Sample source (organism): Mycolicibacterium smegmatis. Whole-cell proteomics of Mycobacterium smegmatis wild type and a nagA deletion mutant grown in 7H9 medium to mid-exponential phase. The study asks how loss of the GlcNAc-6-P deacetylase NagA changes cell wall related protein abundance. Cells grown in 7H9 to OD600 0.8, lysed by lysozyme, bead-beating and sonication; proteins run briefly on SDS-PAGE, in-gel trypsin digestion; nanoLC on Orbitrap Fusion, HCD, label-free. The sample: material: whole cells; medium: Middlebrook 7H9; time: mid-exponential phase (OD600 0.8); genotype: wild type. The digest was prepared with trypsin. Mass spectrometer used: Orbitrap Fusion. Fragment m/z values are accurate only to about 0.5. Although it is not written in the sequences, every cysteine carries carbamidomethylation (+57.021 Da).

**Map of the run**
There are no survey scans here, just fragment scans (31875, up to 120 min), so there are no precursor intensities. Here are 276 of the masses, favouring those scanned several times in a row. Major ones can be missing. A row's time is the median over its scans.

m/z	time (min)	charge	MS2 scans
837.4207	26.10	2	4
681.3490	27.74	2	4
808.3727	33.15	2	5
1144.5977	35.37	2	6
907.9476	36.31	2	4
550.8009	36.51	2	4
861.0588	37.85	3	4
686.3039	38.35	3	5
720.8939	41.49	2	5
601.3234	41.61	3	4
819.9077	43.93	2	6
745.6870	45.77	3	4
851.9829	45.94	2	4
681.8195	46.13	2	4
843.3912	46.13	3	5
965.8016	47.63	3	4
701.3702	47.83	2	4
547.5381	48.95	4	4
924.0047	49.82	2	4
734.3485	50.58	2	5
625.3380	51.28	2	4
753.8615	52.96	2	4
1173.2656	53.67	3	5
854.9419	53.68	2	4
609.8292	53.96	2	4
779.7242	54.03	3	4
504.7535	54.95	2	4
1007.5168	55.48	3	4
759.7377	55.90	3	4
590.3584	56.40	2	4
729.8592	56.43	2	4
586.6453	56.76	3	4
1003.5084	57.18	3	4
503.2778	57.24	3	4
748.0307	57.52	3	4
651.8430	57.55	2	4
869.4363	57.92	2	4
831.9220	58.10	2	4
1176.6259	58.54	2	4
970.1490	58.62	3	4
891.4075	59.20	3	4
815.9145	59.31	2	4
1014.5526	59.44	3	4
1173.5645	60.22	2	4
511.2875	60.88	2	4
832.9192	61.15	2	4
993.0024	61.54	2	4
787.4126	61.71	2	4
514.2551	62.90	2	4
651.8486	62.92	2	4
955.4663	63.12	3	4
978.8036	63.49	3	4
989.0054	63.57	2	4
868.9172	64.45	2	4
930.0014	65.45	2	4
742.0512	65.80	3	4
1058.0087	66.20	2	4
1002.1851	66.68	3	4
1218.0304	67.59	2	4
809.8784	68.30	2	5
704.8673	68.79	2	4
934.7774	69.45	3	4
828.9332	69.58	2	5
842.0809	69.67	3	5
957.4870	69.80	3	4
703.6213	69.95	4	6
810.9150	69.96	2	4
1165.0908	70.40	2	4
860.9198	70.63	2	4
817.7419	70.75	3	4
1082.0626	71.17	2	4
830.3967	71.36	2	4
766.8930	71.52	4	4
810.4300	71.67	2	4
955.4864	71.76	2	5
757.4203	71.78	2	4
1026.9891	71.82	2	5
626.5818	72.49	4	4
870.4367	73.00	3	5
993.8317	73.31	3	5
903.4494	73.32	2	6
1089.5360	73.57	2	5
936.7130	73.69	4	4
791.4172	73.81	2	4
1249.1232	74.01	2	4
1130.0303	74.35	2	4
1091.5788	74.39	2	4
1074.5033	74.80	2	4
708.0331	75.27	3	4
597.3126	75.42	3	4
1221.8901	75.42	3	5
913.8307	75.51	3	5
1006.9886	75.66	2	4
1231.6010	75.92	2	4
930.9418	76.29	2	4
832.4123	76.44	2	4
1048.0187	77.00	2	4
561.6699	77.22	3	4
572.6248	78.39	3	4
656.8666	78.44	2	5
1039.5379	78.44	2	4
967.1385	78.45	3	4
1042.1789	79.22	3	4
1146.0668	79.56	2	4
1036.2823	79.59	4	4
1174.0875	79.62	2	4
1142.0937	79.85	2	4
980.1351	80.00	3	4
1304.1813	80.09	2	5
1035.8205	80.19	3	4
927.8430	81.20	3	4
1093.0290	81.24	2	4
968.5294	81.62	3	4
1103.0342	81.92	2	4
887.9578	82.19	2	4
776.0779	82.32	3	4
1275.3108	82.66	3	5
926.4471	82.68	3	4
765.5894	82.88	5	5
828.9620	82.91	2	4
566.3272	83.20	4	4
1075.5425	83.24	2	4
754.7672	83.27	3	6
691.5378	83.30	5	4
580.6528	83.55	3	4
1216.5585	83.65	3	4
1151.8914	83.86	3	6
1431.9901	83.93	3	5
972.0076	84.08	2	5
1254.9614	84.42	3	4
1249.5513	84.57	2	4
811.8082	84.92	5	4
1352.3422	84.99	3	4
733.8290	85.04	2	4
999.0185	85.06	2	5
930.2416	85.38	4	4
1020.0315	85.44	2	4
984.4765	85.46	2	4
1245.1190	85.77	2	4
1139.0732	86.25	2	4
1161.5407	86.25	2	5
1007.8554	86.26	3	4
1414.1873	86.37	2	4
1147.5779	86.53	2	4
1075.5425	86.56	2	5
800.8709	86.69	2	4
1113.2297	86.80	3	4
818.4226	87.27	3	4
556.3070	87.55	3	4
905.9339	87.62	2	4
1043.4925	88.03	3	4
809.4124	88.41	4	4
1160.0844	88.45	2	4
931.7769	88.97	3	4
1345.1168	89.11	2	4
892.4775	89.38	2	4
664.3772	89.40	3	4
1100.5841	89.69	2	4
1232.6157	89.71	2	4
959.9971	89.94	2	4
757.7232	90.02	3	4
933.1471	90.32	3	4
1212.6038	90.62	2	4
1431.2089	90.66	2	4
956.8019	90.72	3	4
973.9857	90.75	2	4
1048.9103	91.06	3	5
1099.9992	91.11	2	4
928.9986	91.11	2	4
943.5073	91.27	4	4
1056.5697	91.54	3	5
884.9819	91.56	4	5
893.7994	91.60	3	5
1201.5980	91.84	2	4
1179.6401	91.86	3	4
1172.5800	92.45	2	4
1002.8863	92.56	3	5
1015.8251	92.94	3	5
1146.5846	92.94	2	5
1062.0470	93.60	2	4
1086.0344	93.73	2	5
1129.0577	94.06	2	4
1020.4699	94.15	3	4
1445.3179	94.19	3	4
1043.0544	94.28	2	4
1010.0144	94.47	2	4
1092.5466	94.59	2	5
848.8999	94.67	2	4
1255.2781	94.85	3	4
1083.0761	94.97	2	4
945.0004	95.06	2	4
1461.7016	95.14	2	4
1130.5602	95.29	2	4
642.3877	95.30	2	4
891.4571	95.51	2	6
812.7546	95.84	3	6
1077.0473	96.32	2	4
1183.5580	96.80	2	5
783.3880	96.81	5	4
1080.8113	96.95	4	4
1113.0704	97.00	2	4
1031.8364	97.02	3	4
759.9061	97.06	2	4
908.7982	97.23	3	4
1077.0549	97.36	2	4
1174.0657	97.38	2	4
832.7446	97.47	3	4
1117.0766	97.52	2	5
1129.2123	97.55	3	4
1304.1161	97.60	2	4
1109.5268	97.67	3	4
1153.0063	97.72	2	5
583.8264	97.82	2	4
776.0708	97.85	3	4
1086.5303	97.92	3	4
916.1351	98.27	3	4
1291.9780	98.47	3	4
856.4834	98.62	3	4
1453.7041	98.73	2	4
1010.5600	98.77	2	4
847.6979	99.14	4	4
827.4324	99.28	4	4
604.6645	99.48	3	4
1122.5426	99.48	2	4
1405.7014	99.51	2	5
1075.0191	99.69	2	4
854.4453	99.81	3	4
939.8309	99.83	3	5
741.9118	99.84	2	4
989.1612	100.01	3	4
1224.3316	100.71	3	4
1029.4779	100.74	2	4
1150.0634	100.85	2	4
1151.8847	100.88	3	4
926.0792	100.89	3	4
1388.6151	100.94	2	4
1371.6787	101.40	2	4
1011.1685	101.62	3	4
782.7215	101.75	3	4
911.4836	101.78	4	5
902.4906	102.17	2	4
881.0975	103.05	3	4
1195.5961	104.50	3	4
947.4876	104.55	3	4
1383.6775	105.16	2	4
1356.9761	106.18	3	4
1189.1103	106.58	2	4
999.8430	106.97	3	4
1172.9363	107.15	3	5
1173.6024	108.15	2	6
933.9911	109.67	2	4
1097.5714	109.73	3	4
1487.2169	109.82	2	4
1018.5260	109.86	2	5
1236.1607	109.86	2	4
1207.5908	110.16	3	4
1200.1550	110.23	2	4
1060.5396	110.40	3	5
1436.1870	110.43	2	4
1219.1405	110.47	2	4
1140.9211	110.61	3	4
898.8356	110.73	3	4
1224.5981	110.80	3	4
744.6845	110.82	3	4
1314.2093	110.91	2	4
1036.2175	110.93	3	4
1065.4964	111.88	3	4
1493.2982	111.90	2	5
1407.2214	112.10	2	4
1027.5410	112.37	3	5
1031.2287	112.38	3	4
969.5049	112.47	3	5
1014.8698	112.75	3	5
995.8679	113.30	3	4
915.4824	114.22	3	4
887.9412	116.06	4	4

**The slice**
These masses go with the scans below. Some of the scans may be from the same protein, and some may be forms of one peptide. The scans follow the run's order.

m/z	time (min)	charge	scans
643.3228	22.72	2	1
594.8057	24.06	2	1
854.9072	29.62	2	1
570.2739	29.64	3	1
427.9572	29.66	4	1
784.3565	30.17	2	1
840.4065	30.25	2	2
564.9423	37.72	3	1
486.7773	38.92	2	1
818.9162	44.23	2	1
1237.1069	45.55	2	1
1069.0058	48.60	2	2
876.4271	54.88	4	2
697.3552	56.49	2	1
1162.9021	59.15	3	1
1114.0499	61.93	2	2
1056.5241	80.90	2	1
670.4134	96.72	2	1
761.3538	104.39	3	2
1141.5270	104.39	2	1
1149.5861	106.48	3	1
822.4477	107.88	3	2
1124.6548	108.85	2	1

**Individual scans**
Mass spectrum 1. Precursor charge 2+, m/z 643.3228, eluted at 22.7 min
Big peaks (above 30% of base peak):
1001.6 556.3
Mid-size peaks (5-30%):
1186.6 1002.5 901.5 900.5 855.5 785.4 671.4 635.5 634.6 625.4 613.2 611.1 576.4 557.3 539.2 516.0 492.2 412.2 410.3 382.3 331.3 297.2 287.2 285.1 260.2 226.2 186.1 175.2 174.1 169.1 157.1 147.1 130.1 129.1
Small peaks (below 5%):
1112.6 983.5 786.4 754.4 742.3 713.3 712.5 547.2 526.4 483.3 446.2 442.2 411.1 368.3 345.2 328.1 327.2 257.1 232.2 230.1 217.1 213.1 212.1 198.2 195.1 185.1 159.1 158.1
Best candidate: VGQTDNDPQAIK (99%)
From: Ferredoxin (MSMEG_5122, A0R2I1)
Annotation:
a2 or y1-H2O 129.1
y1 147.1
b2 157.1
a3 257.1
y2 260.2
b3 285.1
y3 331.3
b4-H2O 368.3
b5-H2O 483.3
y5 556.3
y5 M+1 557.3
p-H2O 2+ 634.6
y6 671.4
y7 785.4
y7 M+1 786.4
y8 900.5
y8 M+1 901.5
y9-H2O 983.5
y9 1001.6
y9 M+1 1002.5
y10-NH3 1112.6
y11 1186.6

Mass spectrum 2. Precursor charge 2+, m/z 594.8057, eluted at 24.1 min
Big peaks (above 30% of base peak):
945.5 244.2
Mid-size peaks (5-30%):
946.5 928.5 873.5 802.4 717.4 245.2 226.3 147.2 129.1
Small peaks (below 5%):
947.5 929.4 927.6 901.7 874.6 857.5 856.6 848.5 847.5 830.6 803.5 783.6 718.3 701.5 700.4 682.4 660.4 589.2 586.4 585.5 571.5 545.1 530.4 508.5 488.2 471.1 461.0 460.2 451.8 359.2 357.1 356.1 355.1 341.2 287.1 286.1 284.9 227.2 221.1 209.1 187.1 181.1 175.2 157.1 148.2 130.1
Best candidate: RAMETAGLDPK (99%)
From: 3-oxoacyl-(Acyl-carrier-protein) synthase 1 KasA (kasA, I7FPP0)
Annotation:
a1 or y1-H2O 129.1
y1 147.2
y2-H2O 226.3
y2 244.2
b4 488.2
b6 660.4
b7 717.4
b7 M+1 718.3
a8 802.4
b9-NH3 928.5
b9-NH3 M+1 929.4
b9 945.5
b9 M+1 946.5

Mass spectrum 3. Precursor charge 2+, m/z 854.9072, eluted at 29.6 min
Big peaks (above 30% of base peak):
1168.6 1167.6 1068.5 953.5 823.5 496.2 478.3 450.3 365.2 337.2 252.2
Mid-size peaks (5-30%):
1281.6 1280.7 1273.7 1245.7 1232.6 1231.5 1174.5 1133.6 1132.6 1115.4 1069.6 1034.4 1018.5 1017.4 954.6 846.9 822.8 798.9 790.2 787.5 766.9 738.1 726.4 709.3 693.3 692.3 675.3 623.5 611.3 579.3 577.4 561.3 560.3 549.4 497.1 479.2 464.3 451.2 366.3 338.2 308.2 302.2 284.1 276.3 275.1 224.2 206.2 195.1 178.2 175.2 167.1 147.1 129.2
Best candidate: IGGHLVDNIDDHM[Oxidation]TR (99%)
From: 3-oxoacyl-(Acyl-carrier-protein) synthase 1 KasA (kasA, I7FPP0)
Annotation:
y1 175.2
a4 337.2
b4 365.2
b4 M+1 366.3
a5 450.3
b5 478.3
b5 M+1 479.2
a6 549.4
y4 560.3
y4 M+1 561.3
b6 577.4
y5 675.3
y8 1017.4
b10 1034.4
y9-NH3 1115.4
y9 or b11-NH3 1132.6
y10 1231.5

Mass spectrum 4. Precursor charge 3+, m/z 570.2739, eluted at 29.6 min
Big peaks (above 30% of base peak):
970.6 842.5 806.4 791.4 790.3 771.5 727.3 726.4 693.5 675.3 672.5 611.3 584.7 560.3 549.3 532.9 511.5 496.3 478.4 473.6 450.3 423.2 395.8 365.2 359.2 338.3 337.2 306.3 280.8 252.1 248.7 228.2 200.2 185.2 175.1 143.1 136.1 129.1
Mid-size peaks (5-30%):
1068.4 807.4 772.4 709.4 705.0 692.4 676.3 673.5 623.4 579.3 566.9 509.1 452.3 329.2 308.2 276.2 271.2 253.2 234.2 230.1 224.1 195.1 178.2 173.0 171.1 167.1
Same neutral mass as scan 3, in a different charge state and at about the same time. Recurring here: scan 3's b4, b5, y1, y4 and y5.
Best candidate: IGGHLVDNIDDHM[Oxidation]TR (99%)
From: 3-oxoacyl-(Acyl-carrier-protein) synthase 1 KasA (kasA, I7FPP0)
Annotation:
a2 143.1
b2 171.1
y1 175.1
a3 200.2
b3 228.2
y2 276.2
y4 2+ 280.8
b4 365.2
y3 423.2
y7 2+ 452.3
b5 478.4
y14 3+ 532.9
y4 560.3
y9 2+ 566.9
y5 675.3
b7 692.4
y6 790.3
y6 M+1 791.4
b8 806.4
b8 M+1 807.4

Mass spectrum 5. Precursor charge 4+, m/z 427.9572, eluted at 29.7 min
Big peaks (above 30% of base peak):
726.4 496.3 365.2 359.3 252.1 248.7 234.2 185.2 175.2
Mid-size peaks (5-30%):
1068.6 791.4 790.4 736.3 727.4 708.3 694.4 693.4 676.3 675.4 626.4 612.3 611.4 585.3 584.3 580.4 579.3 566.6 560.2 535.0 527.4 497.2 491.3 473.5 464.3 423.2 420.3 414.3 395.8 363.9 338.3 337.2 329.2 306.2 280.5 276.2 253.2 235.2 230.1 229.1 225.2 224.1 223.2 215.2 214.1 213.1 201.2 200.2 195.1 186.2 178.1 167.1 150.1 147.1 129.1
The same neutral mass as scan 3, in a different charge state and at about the same time. The peaks in common include scan 3's b4, y1, y4 and y5.
Best candidate: IGGHLVDNIDDHM[Oxidation]TR (99%)
From: 3-oxoacyl-(Acyl-carrier-protein) synthase 1 KasA (kasA, I7FPP0)
Annotation:
y1 175.2
a3 200.2
y2 276.2
a4 337.2
b4 365.2
y6 2+ 395.8
y3 423.2
y4 560.2
y5 675.4
y6 790.4
y6 M+1 791.4

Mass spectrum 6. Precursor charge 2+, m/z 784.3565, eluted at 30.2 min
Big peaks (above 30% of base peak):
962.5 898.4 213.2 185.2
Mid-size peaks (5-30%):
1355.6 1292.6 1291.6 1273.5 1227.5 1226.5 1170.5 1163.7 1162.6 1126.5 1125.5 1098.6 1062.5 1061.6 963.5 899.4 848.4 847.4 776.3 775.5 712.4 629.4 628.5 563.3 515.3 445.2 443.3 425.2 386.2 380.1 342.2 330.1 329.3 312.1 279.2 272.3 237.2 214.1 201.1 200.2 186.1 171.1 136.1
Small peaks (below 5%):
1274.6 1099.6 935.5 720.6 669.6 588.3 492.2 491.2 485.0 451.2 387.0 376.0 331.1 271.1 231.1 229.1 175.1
Best candidate: IVETYDAM[Oxidation]NEGGPR (99%)
From: 3-oxoacyl-(Acyl-carrier-protein) synthase 1 KasA (kasA, I7FPP0)
Annotation:
Y immonium 136.1
y1 175.1
a2 185.2
b2 213.2
y2 272.3
y3-NH3 312.1
y3 329.3
b3 342.2
y4 386.2
b4-H2O 425.2
b4 443.3
y5 515.3
y10 2+ 563.3
b5-H2O 588.3
y6 629.4
y7 776.3
y8 847.4
y8 M+1 848.4
y9 962.5
y9 M+1 963.5
y10 1125.5
y10 M+1 1126.5
y11 1226.5
y11 M+1 1227.5
y12 1355.6

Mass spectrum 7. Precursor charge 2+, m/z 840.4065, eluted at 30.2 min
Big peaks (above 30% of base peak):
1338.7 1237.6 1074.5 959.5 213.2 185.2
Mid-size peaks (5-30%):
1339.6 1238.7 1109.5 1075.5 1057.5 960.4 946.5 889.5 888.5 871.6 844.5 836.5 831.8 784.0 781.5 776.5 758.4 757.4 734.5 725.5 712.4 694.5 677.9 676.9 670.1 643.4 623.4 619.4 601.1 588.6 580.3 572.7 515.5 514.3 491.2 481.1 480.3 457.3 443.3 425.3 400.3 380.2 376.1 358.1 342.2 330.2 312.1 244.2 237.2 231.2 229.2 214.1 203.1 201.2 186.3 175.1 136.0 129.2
Compared with scan 6, the neutral mass is about 112.10 Da heavier. Shared peaks include scan 6's b2, b3 and b4. Shifted by that mass, divided by the ion's charge: scan 6's y7 to 888.5 (y8 here), y8 to 959.5 (y9 here), y9 to 1074.5 (y10 here), y10 to 1237.6 (y11 here), y10 2+ to 619.4 (y11 2+ here).
Best candidate: IVETYDAMNEGGPRK (99%)
From: 3-oxoacyl-(Acyl-carrier-protein) synthase 1 KasA (kasA, I7FPP0)
Annotation:
y1-H2O 129.2
Y immonium 136.0
a2 185.2
b2 213.2
b3 342.2
y3 400.3
b4-H2O 425.3
b4 443.3
y4 457.3
y9 2+ 480.3
y5 514.3
y5 M+1 515.5
y11 2+ 619.4
y6 643.4
y12 2+ 670.1
y13-H2O 2+ 725.5
y13 2+ 734.5
y7 757.4
y7 M+1 758.4
y14 2+ 784.0
p-H2O 2+ 831.8
y8 888.5
y8 M+1 889.5
y9 959.5
y9 M+1 960.4
y10-NH3 1057.5
y10 1074.5
y10 M+1 1075.5
y11 1237.6
y11 M+1 1238.7
y12 1338.7
y12 M+1 1339.6

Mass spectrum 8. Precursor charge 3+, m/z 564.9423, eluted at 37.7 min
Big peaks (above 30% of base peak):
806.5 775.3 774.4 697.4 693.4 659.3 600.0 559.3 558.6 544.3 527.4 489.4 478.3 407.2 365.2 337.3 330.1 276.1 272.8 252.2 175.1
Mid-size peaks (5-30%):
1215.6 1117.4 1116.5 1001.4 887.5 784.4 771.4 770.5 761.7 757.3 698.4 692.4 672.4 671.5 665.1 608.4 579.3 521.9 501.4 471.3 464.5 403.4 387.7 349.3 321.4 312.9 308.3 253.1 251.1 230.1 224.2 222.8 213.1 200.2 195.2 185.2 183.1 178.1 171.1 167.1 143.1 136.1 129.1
Relative to scan 5, this peptide measures about 15.99 Da lighter. Recurring here: that scan's b4, y1 and y2. Moved by the same mass, divided by the ion's charge: that scan's y3 to 407.2, y4 to 544.3, y5 to 659.3, y6 to 774.4, y6 2+ to 387.7.
Best candidate: IGGHLVDNIDDHMTR (99%)
From: 3-oxoacyl-(Acyl-carrier-protein) synthase 1 KasA (kasA, I7FPP0)
Annotation:
a2 143.1
b2 171.1
y1 175.1
b4 2+ 183.1
a3 200.2
y4 2+ 272.8
y2 276.1
y5 2+ 330.1
b4 365.2
y6 2+ 387.7
y3 407.2
b5 478.3
y12 3+ 489.4
y8 2+ 501.4
y4 544.3
y10 2+ 608.4
y5 659.3
y11 2+ 665.1
b7 692.4
y6-NH3 757.3
y6 774.4
y6 M+1 775.3
b8 806.5
y7 887.5
y8 1001.4
y9 1116.5
y9 M+1 1117.4
y10 1215.6

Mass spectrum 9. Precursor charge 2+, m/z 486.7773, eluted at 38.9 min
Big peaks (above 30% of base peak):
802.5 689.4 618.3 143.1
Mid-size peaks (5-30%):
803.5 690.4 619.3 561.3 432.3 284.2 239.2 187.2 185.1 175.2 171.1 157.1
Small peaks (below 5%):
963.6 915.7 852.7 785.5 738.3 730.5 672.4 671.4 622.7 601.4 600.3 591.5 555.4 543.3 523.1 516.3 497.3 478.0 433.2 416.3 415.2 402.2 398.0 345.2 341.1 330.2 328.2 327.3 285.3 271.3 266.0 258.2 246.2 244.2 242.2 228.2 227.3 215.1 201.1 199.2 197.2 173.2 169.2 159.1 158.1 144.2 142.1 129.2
Best candidate: GLLAGESGIR (99%)
From: 3-oxoacyl-(Acyl-carrier-protein) synthase 1 KasA (kasA, I7FPP0)
Annotation:
a2 143.1
y1-H2O 157.1
b2 171.1
y1 175.2
y2-NH3 271.3
b3 284.2
y3-NH3 328.2
y3 345.2
y4-NH3 415.2
y4 432.3
y4 M+1 433.2
y5 561.3
y6-H2O 600.3
y6-NH3 601.4
y6 618.3
y6 M+1 619.3
y7-H2O 671.4
y7-NH3 672.4
y7 689.4
y7 M+1 690.4
y8-NH3 785.5
y8 802.5
y8 M+1 803.5

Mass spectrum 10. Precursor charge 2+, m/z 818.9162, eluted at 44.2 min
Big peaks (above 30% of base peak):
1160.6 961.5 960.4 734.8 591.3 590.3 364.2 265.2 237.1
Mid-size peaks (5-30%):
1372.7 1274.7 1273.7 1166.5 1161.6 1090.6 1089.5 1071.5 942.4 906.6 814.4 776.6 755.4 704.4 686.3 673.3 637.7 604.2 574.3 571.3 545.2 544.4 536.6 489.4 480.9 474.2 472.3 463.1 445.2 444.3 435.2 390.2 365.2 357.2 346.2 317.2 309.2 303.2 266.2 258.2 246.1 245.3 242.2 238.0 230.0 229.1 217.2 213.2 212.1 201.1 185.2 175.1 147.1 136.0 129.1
Best candidate: TYVIAEPCVDVKDK (99%)
From: Ferredoxin (MSMEG_5122, A0R2I1)
Annotation:
y1-H2O 129.1
Y immonium 136.0
y1 147.1
a2 237.1
b2 265.2
b3-H2O 346.2
b3 364.2
b3 M+1 365.2
y3 390.2
y8 2+ 480.9
y4 489.4
y5 604.2
y11 2+ 637.7
y6-NH3 686.3
y8-H2O 942.4
y8 960.4
y8 M+1 961.5
y9-H2O 1071.5
y9 1089.5
y9 M+1 1090.6
y10 1160.6
y10 M+1 1161.6
y11 1273.7
y12 1372.7

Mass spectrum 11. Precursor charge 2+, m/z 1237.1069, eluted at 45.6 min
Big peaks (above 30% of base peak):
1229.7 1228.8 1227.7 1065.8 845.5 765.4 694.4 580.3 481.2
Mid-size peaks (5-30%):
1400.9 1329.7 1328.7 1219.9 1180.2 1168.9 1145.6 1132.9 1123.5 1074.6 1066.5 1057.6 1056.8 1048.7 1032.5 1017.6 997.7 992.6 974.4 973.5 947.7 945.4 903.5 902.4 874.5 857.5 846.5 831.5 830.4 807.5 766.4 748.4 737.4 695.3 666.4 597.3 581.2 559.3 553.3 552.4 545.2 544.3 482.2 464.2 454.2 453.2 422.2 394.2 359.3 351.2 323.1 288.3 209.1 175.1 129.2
Best candidate: DIDHVNAHATATPIGDTAEANALR (99%)
From: 3-oxoacyl-(Acyl-carrier-protein) synthase 1 KasA (kasA, I7FPP0)
Annotation:
y1 175.1
y2 288.3
y3 359.3
a4 453.2
b4-NH3 464.2
b4 481.2
b4 M+1 482.2
y5 544.3
y5 M+1 545.2
a5 552.4
b5 580.3
b5 M+1 581.2
a6 666.4
b6 694.4
b6 M+1 695.3
a7 737.4
b7-NH3 748.4
b7 765.4
b7 M+1 766.4
y8 845.5
a8 874.5
b8 902.4
b8 M+1 903.5
a9 945.4
y19 2+ 947.7
b9 973.5
b9 M+1 974.4
y10 1017.6
y21 2+ 1065.8
b10 1074.6
y22 2+ 1123.5
b11 1145.6
y12 1227.7
y13 1328.7
y13 M+1 1329.7

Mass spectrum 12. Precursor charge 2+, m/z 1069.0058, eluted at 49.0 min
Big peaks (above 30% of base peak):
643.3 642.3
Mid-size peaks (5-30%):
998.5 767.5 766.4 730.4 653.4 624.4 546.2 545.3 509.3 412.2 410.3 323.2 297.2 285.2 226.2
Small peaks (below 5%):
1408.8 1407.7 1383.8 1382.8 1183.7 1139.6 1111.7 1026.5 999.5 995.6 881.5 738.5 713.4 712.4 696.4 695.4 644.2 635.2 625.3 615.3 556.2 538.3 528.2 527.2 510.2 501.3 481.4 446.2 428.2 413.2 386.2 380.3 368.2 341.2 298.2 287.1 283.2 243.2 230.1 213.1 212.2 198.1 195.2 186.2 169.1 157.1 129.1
Compared with scan 1, the neutral mass is about 851.37 Da heavier. Shared peaks include that scan's b2 and b3. Moved by the same mass: scan 1's y1 to 998.5 (y9 here), y5 to 1407.7 (y13 here).
Best candidate: VGQTDNDPQAIKDLPPQGED (99%)
From: Ferredoxin (MSMEG_5122, A0R2I1)
Annotation:
a2 129.1
b2 157.1
b3 285.2
b4-H2O 368.2
b4 386.2
b5 501.3
y5-H2O 527.2
y5-NH3 528.2
y5 545.3
y5 M+1 546.2
b6 615.3
y6-H2O 624.4
y6 642.3
y6 M+1 643.3
b7-H2O 712.4
b7-NH3 713.4
b7 730.4
y9 998.5
y9 M+1 999.5
b10 1026.5
b11 1139.6
b13 1382.8
y13 1407.7
y13 M+1 1408.8

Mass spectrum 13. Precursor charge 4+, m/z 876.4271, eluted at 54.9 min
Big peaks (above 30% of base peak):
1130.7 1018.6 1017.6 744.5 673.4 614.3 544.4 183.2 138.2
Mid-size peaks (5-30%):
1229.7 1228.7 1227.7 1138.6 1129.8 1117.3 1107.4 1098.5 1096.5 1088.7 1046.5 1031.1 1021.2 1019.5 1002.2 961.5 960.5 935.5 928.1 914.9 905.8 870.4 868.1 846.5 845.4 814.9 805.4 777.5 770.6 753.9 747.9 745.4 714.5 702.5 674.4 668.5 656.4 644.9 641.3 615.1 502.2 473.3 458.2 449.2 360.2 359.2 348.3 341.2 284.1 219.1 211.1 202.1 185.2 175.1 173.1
Compared with scan 11, this peptide measures about 1029.48 Da heavier. Shared peaks include scan 11's y1, y3, y5, y8, y10 and y12.
Best candidate: AM[Oxidation]ETAGLDPKDIDHVNAHATATPIGDTAEANALR (99%)
From: 3-oxoacyl-(Acyl-carrier-protein) synthase 1 KasA (kasA, I7FPP0)
Annotation:
y1 175.1
b2 219.1
b3 348.3
y3 359.2
b4 449.2
y4 473.3
y5 544.4
y12 2+ 614.3
y6-NH3 656.4
y6 673.4
y6 M+1 674.4
y7 744.5
y7 M+1 745.4
b8 805.4
y8 845.4
y8 M+1 846.5
y25 3+ 868.1
y9 960.5
y9 M+1 961.5
b19 2+ 1002.2
y10 1017.6
y10 M+1 1018.6
y11 1130.7
b22 2+ 1138.6
y12 1227.7

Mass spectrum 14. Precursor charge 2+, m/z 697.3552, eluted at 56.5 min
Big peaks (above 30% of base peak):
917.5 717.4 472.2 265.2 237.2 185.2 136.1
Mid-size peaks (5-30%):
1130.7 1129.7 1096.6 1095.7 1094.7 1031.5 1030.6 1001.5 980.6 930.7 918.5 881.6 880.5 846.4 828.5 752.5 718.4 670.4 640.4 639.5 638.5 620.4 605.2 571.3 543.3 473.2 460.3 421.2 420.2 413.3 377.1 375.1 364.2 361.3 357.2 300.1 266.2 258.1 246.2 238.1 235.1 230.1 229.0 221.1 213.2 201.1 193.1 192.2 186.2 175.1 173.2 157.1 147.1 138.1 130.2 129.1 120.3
Relative to scan 10, the neutral mass is about 243.12 Da lighter. Recurring here: scan 10's b2, b3 and y1. Moved by the same mass: that scan's y4 to 246.2 (y2 here), y5 to 361.3 (y3 here), y8 to 717.4 (y6 here), y9 to 846.4 (y7 here), y10 to 917.5 (y8 here).
Best candidate: TYVIAEPCVDVK (99%)
From: Ferredoxin (MSMEG_5122, A0R2I1)
Annotation:
y1-H2O 129.1
Y immonium 136.1
y1 147.1
a2 237.2
y2 246.2
b2 265.2
y3 361.3
b3 364.2
y5 620.4
y6 717.4
y6 M+1 718.4
y7-H2O 828.5
y7 846.4
y8 917.5
y8 M+1 918.5
y9 1030.6
y9 M+1 1031.5
y10 1129.7
y10 M+1 1130.7

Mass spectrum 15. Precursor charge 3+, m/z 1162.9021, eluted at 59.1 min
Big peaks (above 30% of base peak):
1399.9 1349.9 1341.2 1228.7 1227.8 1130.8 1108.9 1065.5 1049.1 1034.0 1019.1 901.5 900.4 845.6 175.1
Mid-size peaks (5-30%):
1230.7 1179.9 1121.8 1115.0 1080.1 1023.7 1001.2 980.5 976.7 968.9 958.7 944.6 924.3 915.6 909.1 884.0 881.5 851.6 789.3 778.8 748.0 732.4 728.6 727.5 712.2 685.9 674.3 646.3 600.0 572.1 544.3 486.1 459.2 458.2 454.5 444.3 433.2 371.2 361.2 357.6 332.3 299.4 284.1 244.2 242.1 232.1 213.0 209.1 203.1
Against scan 13, this peptide measures about 15.99 Da lighter. Shared peaks include scan 13's y5, y8 and y12. Shifted by that mass: that scan's b2 to 203.1, b3 to 332.3, b4 to 433.2, b8 to 789.3.
Best candidate: AMETAGLDPKDIDHVNAHATATPIGDTAEANALR (90%)
From: 3-oxoacyl-(Acyl-carrier-protein) synthase 1 KasA (kasA, I7FPP0)
Annotation:
y1 or a2 175.1
b2 203.1
b3 332.3
b4 433.2
y5 544.3
b7 674.3
y7-NH3 727.5
b14 2+ 748.0
b8 789.3
y8 845.6
y26 3+ 900.4
b18 2+ 958.7
y30 3+ 1019.1
y21 2+ 1065.5
b21 2+ 1080.1
b22-H2O 2+ 1121.8
y11 or b22 2+ 1130.8
y23 2+ 1179.9
y12 1227.8
y12 M+1 1228.7
y26 2+ 1349.9
y14 1399.9

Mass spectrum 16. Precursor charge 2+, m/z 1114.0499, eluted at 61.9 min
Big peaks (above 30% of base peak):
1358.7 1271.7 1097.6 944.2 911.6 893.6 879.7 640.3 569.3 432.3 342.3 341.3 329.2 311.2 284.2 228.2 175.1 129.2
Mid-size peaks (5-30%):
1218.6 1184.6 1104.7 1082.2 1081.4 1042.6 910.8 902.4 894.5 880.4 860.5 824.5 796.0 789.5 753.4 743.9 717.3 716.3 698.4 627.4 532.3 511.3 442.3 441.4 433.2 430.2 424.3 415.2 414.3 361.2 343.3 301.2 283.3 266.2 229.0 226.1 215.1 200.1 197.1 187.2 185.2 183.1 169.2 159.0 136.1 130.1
Best candidate: AGVITPVSACSSGSEAIAHAWR (99%)
From: 3-oxoacyl-(Acyl-carrier-protein) synthase 1 KasA (kasA, I7FPP0)
Annotation:
b2 129.2
W immonium 159.0
y1 175.1
a3 200.1
b3 228.2
b4 341.3
y2 361.2
a5 or y3-H2O 414.3
b5-H2O 424.3
y3 432.3
y3 M+1 433.2
b5 442.3
a6 511.3
y4 569.3
y5 640.3
y13 2+ 716.3
y6 753.4
y7 824.5
y17 2+ 893.6
y18 2+ 944.2
y10 1097.6
y11 1184.6
y12 1271.7

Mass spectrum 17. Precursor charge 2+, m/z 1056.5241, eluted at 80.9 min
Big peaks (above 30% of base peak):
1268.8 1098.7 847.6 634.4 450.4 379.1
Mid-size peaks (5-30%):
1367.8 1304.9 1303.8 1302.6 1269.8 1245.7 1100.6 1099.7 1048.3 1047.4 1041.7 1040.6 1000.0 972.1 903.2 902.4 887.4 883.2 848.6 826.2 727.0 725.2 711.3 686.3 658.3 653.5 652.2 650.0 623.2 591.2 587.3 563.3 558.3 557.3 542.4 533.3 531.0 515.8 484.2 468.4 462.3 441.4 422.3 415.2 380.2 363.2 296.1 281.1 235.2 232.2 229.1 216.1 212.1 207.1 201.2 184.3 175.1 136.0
Best candidate: YAINNSFGFGGHNVALAFGR (99%)
From: 3-oxoacyl-(Acyl-carrier-protein) synthase 1 KasA (kasA, I7FPP0)
Annotation:
y1 175.1
a2 207.1
y2 232.2
b2 235.2
y3 379.1
y3 M+1 380.2
y4 450.4
b4 462.3
b5-H2O 558.3
y5 563.3
y6 634.4
y13 2+ 652.2
y16 2+ 826.2
y8 847.6
y17 2+ 883.2
p-H2O 2+ 1047.4
y11 1098.7
y11 M+1 1099.7
y12 1245.7
y13 1302.6

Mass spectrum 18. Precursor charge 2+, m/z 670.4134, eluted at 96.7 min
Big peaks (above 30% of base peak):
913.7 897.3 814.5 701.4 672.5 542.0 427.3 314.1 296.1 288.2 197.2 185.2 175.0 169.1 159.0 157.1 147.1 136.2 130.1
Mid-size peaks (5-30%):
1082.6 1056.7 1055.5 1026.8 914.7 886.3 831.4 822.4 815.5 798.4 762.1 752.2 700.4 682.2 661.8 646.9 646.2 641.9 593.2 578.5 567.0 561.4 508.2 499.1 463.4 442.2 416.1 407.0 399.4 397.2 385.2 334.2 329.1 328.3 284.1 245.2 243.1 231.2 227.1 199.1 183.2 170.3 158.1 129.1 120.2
Best candidate: SPELVITALGIVK (99%)
From: Linear gramicidin synthetase subunit B (MSMEG_4511, A0R0U5)
Annotation:
y1-H2O 129.1
y1 147.1
a2 157.1
b2 185.2
b3-H2O 296.1
b3 314.1
y4 416.1
b4 427.3
b5-H2O 508.2
y11 2+ 578.5
p-H2O 2+ 661.8
y7 701.4
y8 814.5
y8 M+1 815.5
y9 913.7
y9 M+1 914.7
y10 1026.8

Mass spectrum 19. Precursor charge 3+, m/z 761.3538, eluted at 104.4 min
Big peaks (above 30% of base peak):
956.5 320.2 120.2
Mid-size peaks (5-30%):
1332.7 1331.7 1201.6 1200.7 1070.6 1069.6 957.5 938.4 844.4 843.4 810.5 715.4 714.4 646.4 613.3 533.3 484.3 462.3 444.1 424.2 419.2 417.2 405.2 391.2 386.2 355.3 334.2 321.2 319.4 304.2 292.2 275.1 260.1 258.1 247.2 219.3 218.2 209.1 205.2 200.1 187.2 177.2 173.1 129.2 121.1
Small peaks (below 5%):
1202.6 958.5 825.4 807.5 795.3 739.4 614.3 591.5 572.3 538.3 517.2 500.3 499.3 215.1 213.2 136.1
Best candidate: DGFVFGEAGAMMIIETEEHAK (99%)
From: 3-oxoacyl-(Acyl-carrier-protein) synthase 1 KasA (kasA, I7FPP0)
Annotation:
F immonium 120.2
y1-H2O 129.2
b2 173.1
y2 218.2
a3 292.2
b3 320.2
y3 355.3
a4 391.2
b4 419.2
y4 484.3
y5 613.3
y6 714.4
y6 M+1 715.4
y7-H2O 825.4
y7 843.4
y7 M+1 844.4
y8-H2O 938.4
y8 956.5
y8 M+1 957.5
y9 1069.6
y9 M+1 1070.6
y10 1200.7
y10 M+1 1201.6
y11 1331.7
y11 M+1 1332.7

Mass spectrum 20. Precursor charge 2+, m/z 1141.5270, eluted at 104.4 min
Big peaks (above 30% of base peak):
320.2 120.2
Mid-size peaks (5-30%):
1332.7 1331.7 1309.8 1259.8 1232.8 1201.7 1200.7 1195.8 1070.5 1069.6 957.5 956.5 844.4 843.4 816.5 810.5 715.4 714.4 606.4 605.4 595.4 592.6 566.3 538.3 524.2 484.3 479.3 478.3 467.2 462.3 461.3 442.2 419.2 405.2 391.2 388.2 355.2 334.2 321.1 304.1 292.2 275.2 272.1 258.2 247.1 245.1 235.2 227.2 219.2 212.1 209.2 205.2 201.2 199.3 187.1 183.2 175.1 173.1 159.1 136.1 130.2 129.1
The same neutral mass as scan 19, at another charge and at about the same time. Recurring here: that scan's y3, y4, y6, y7, y8, y9, y10 and y11.
Best candidate: DGFVFGEAGAMMIIETEEHAK (99%)
From: 3-oxoacyl-(Acyl-carrier-protein) synthase 1 KasA (kasA, I7FPP0)
Annotation:
F immonium 120.2
y1-H2O 129.1
b2 173.1
y2-NH3 201.2
a3 292.2
b3 320.2
y3 355.2
a4 391.2
b4 419.2
y4 484.3
a5 538.3
b5 566.3
a6 or y5-H2O 595.4
b6-H2O 605.4
y6 714.4
y6 M+1 715.4
y7 843.4
y7 M+1 844.4
y8 956.5
y8 M+1 957.5
y9 1069.6
y10 1200.7
y10 M+1 1201.7
y11 1331.7
y11 M+1 1332.7

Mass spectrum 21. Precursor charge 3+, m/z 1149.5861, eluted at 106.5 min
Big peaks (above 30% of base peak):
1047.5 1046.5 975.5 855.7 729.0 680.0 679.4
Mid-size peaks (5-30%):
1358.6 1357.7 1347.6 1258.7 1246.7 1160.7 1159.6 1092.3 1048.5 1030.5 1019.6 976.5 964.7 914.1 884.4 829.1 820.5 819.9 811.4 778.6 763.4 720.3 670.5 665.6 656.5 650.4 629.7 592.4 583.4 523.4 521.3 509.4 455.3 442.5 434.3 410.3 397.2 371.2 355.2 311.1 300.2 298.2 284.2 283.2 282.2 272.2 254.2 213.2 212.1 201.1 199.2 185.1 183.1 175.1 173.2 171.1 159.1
Best candidate: [Acetyl]-TRPSTANGGYPNVVVTAVTATTSIAPDIESTWK (99%)
From: 3-oxoacyl-(Acyl-carrier-protein) synthase 1 KasA (kasA, I7FPP0)
Annotation:
W immonium 159.1
b3 2+ 199.2
a2 272.2
b2-H2O 282.2
b2-NH3 283.2
b2 300.2
b3 397.2
y3 434.3
b9 2+ 442.5
y4 521.3
b12 2+ 629.7
y5 650.4
b6 656.5
b13 2+ 679.4
b14 2+ 729.0
y6 763.4
b15 2+ 778.6
y15 2+ 811.4
b16 2+ 829.1
b17-H2O 2+ 855.7
b9 884.4
b18 2+ 914.1
b19 2+ 964.7
y8 975.5
y8 M+1 976.5
b10-NH3 1030.5
y9 1046.5
b10 1047.5
b10 M+1 1048.5
b22-H2O 2+ 1092.3
y10 1159.6
y10 M+1 1160.7
y11 1246.7
b12 1258.7
y12 1347.6
b13 1357.7
b13 M+1 1358.6

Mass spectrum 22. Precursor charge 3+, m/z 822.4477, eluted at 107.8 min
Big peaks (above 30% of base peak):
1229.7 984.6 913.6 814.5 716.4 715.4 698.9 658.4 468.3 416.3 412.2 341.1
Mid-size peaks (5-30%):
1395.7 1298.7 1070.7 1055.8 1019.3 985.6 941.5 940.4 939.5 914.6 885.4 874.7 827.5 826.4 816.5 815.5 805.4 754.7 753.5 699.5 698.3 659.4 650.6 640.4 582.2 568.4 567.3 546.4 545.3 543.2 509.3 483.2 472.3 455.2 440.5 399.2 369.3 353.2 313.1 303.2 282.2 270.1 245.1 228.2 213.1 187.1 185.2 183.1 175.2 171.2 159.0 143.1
Best candidate: VSPLAVQMIMPN[Deamidated]GAAAVVGLELGAR (95%)
From: 3-oxoacyl-(Acyl-carrier-protein) synthase 1 KasA (kasA, I7FPP0)
Annotation:
a2 159.0
y1 175.2
b2 187.1
y2-H2O 228.2
y3 303.2
y4-NH3 399.2
y4 416.3
b5 468.3
y5 545.3
b6 567.3
b6 M+1 568.4
y6-H2O 640.4
y6 658.4
y6 M+1 659.4
y15 2+ or y7-NH3 698.3
y7 715.4
y7 M+1 716.4
y8 814.5
y8 M+1 815.5
b8 or b17 2+ 826.4
y9 913.6
y9 M+1 914.6
b9 939.5
b9 M+1 940.4
y10 984.6
y10 M+1 985.6
y11 1055.8
b10 1070.7
y14 1298.7
y15 1395.7

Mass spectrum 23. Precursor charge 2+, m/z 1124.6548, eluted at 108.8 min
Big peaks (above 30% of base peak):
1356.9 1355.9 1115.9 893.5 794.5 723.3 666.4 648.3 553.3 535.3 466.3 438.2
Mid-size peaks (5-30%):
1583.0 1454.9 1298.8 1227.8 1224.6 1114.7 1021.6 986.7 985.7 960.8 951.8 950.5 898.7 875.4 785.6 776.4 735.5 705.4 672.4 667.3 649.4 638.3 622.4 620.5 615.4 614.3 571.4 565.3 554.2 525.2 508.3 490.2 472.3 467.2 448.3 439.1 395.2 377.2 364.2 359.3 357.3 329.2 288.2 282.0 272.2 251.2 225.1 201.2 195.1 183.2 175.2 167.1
Best candidate: SALGHSIGAVGALESILTVLALR (99%)
From: 3-oxoacyl-(Acyl-carrier-protein) synthase 1 KasA (kasA, I7FPP0)
Annotation:
y1 175.2
b3 272.2
y2 288.2
b4 329.2
y3 359.3
a5 438.2
b5-H2O 448.3
b5 466.3
b5 M+1 467.2
y4 472.3
a6 525.2
b6-H2O 535.3
b6 553.3
b6 M+1 554.2
y5 571.4
a7 638.3
b7-H2O 648.3
b7-H2O M+1 649.4
b7 666.4
b7 M+1 667.3
y6 672.4
b8-H2O 705.4
b8 723.3
b9-H2O 776.4
y7 785.6
b9 794.5
b10-H2O 875.4
b10 893.5
y8 898.7
b11 950.5
y19-H2O 2+ 951.8
y19 2+ 960.8
y9 985.7
y9 M+1 986.7
b12 1021.6
y10 1114.7
p-H2O 2+ 1115.9
y11 1227.8
y12 1298.8
y13 1355.9
y13 M+1 1356.9
y14 1454.9
y16 1583.0

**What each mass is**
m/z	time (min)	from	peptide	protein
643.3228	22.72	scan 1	VGQTDNDPQAIK	Ferredoxin (A0R2I1)
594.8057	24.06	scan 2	RAMETAGLDPK	kasA
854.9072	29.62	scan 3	IGGHLVDNIDDHM[Oxidation]TR	kasA
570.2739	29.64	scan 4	IGGHLVDNIDDHM[Oxidation]TR	kasA
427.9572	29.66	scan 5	IGGHLVDNIDDHM[Oxidation]TR	kasA
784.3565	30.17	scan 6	IVETYDAM[Oxidation]NEGGPR	kasA
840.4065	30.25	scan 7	IVETYDAMNEGGPRK	kasA
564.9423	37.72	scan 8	IGGHLVDNIDDHMTR	kasA
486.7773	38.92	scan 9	GLLAGESGIR	kasA
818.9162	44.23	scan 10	TYVIAEPCVDVKDK	Ferredoxin (A0R2I1)
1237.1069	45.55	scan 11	DIDHVNAHATATPIGDTAEANALR	kasA
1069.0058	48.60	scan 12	VGQTDNDPQAIKDLPPQGED	Ferredoxin (A0R2I1)
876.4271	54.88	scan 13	AM[Oxidation]ETAGLDPKDIDHVNAHATATPIGDTAEANALR	kasA
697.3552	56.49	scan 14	TYVIAEPCVDVK	Ferredoxin (A0R2I1)
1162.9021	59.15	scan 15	AMETAGLDPKDIDHVNAHATATPIGDTAEANALR	kasA
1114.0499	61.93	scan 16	AGVITPVSACSSGSEAIAHAWR	kasA
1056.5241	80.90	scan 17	YAINNSFGFGGHNVALAFGR	kasA
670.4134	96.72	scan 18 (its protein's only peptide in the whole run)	SPELVITALGIVK	Linear gramicidin synthetase subunit B (A0R0U5) (rests on one peptide)
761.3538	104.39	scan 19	DGFVFGEAGAMMIIETEEHAK	kasA
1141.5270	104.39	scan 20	DGFVFGEAGAMMIIETEEHAK	kasA
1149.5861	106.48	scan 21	[Acetyl]-TRPSTANGGYPNVVVTAVTATTSIAPDIESTWK	kasA
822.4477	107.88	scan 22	VSPLAVQMIMPN[Deamidated]GAAAVVGLELGAR	kasA
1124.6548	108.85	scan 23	SALGHSIGAVGALESILTVLALR	kasA

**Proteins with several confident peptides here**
- Scans 1, 10, 12 and 14: 4 peptides of Ferredoxin (MSMEG_5122, A0R2I1). These scans cover residues 2-15 and 88-107 of its 107 residues.
- Scans 2, 3, 4, 5, 6, 7, 8, 9, 11, 13, 15, 16, 17, 19, 20, 21, 22 and 23: 13 peptides of 3-oxoacyl-(Acyl-carrier-protein) synthase 1 KasA (kasA, I7FPP0). These scans cover residues 2-44, 60-74, 122-183, 235-255, 293-327, 341-363 and 396-415 of its 416 residues.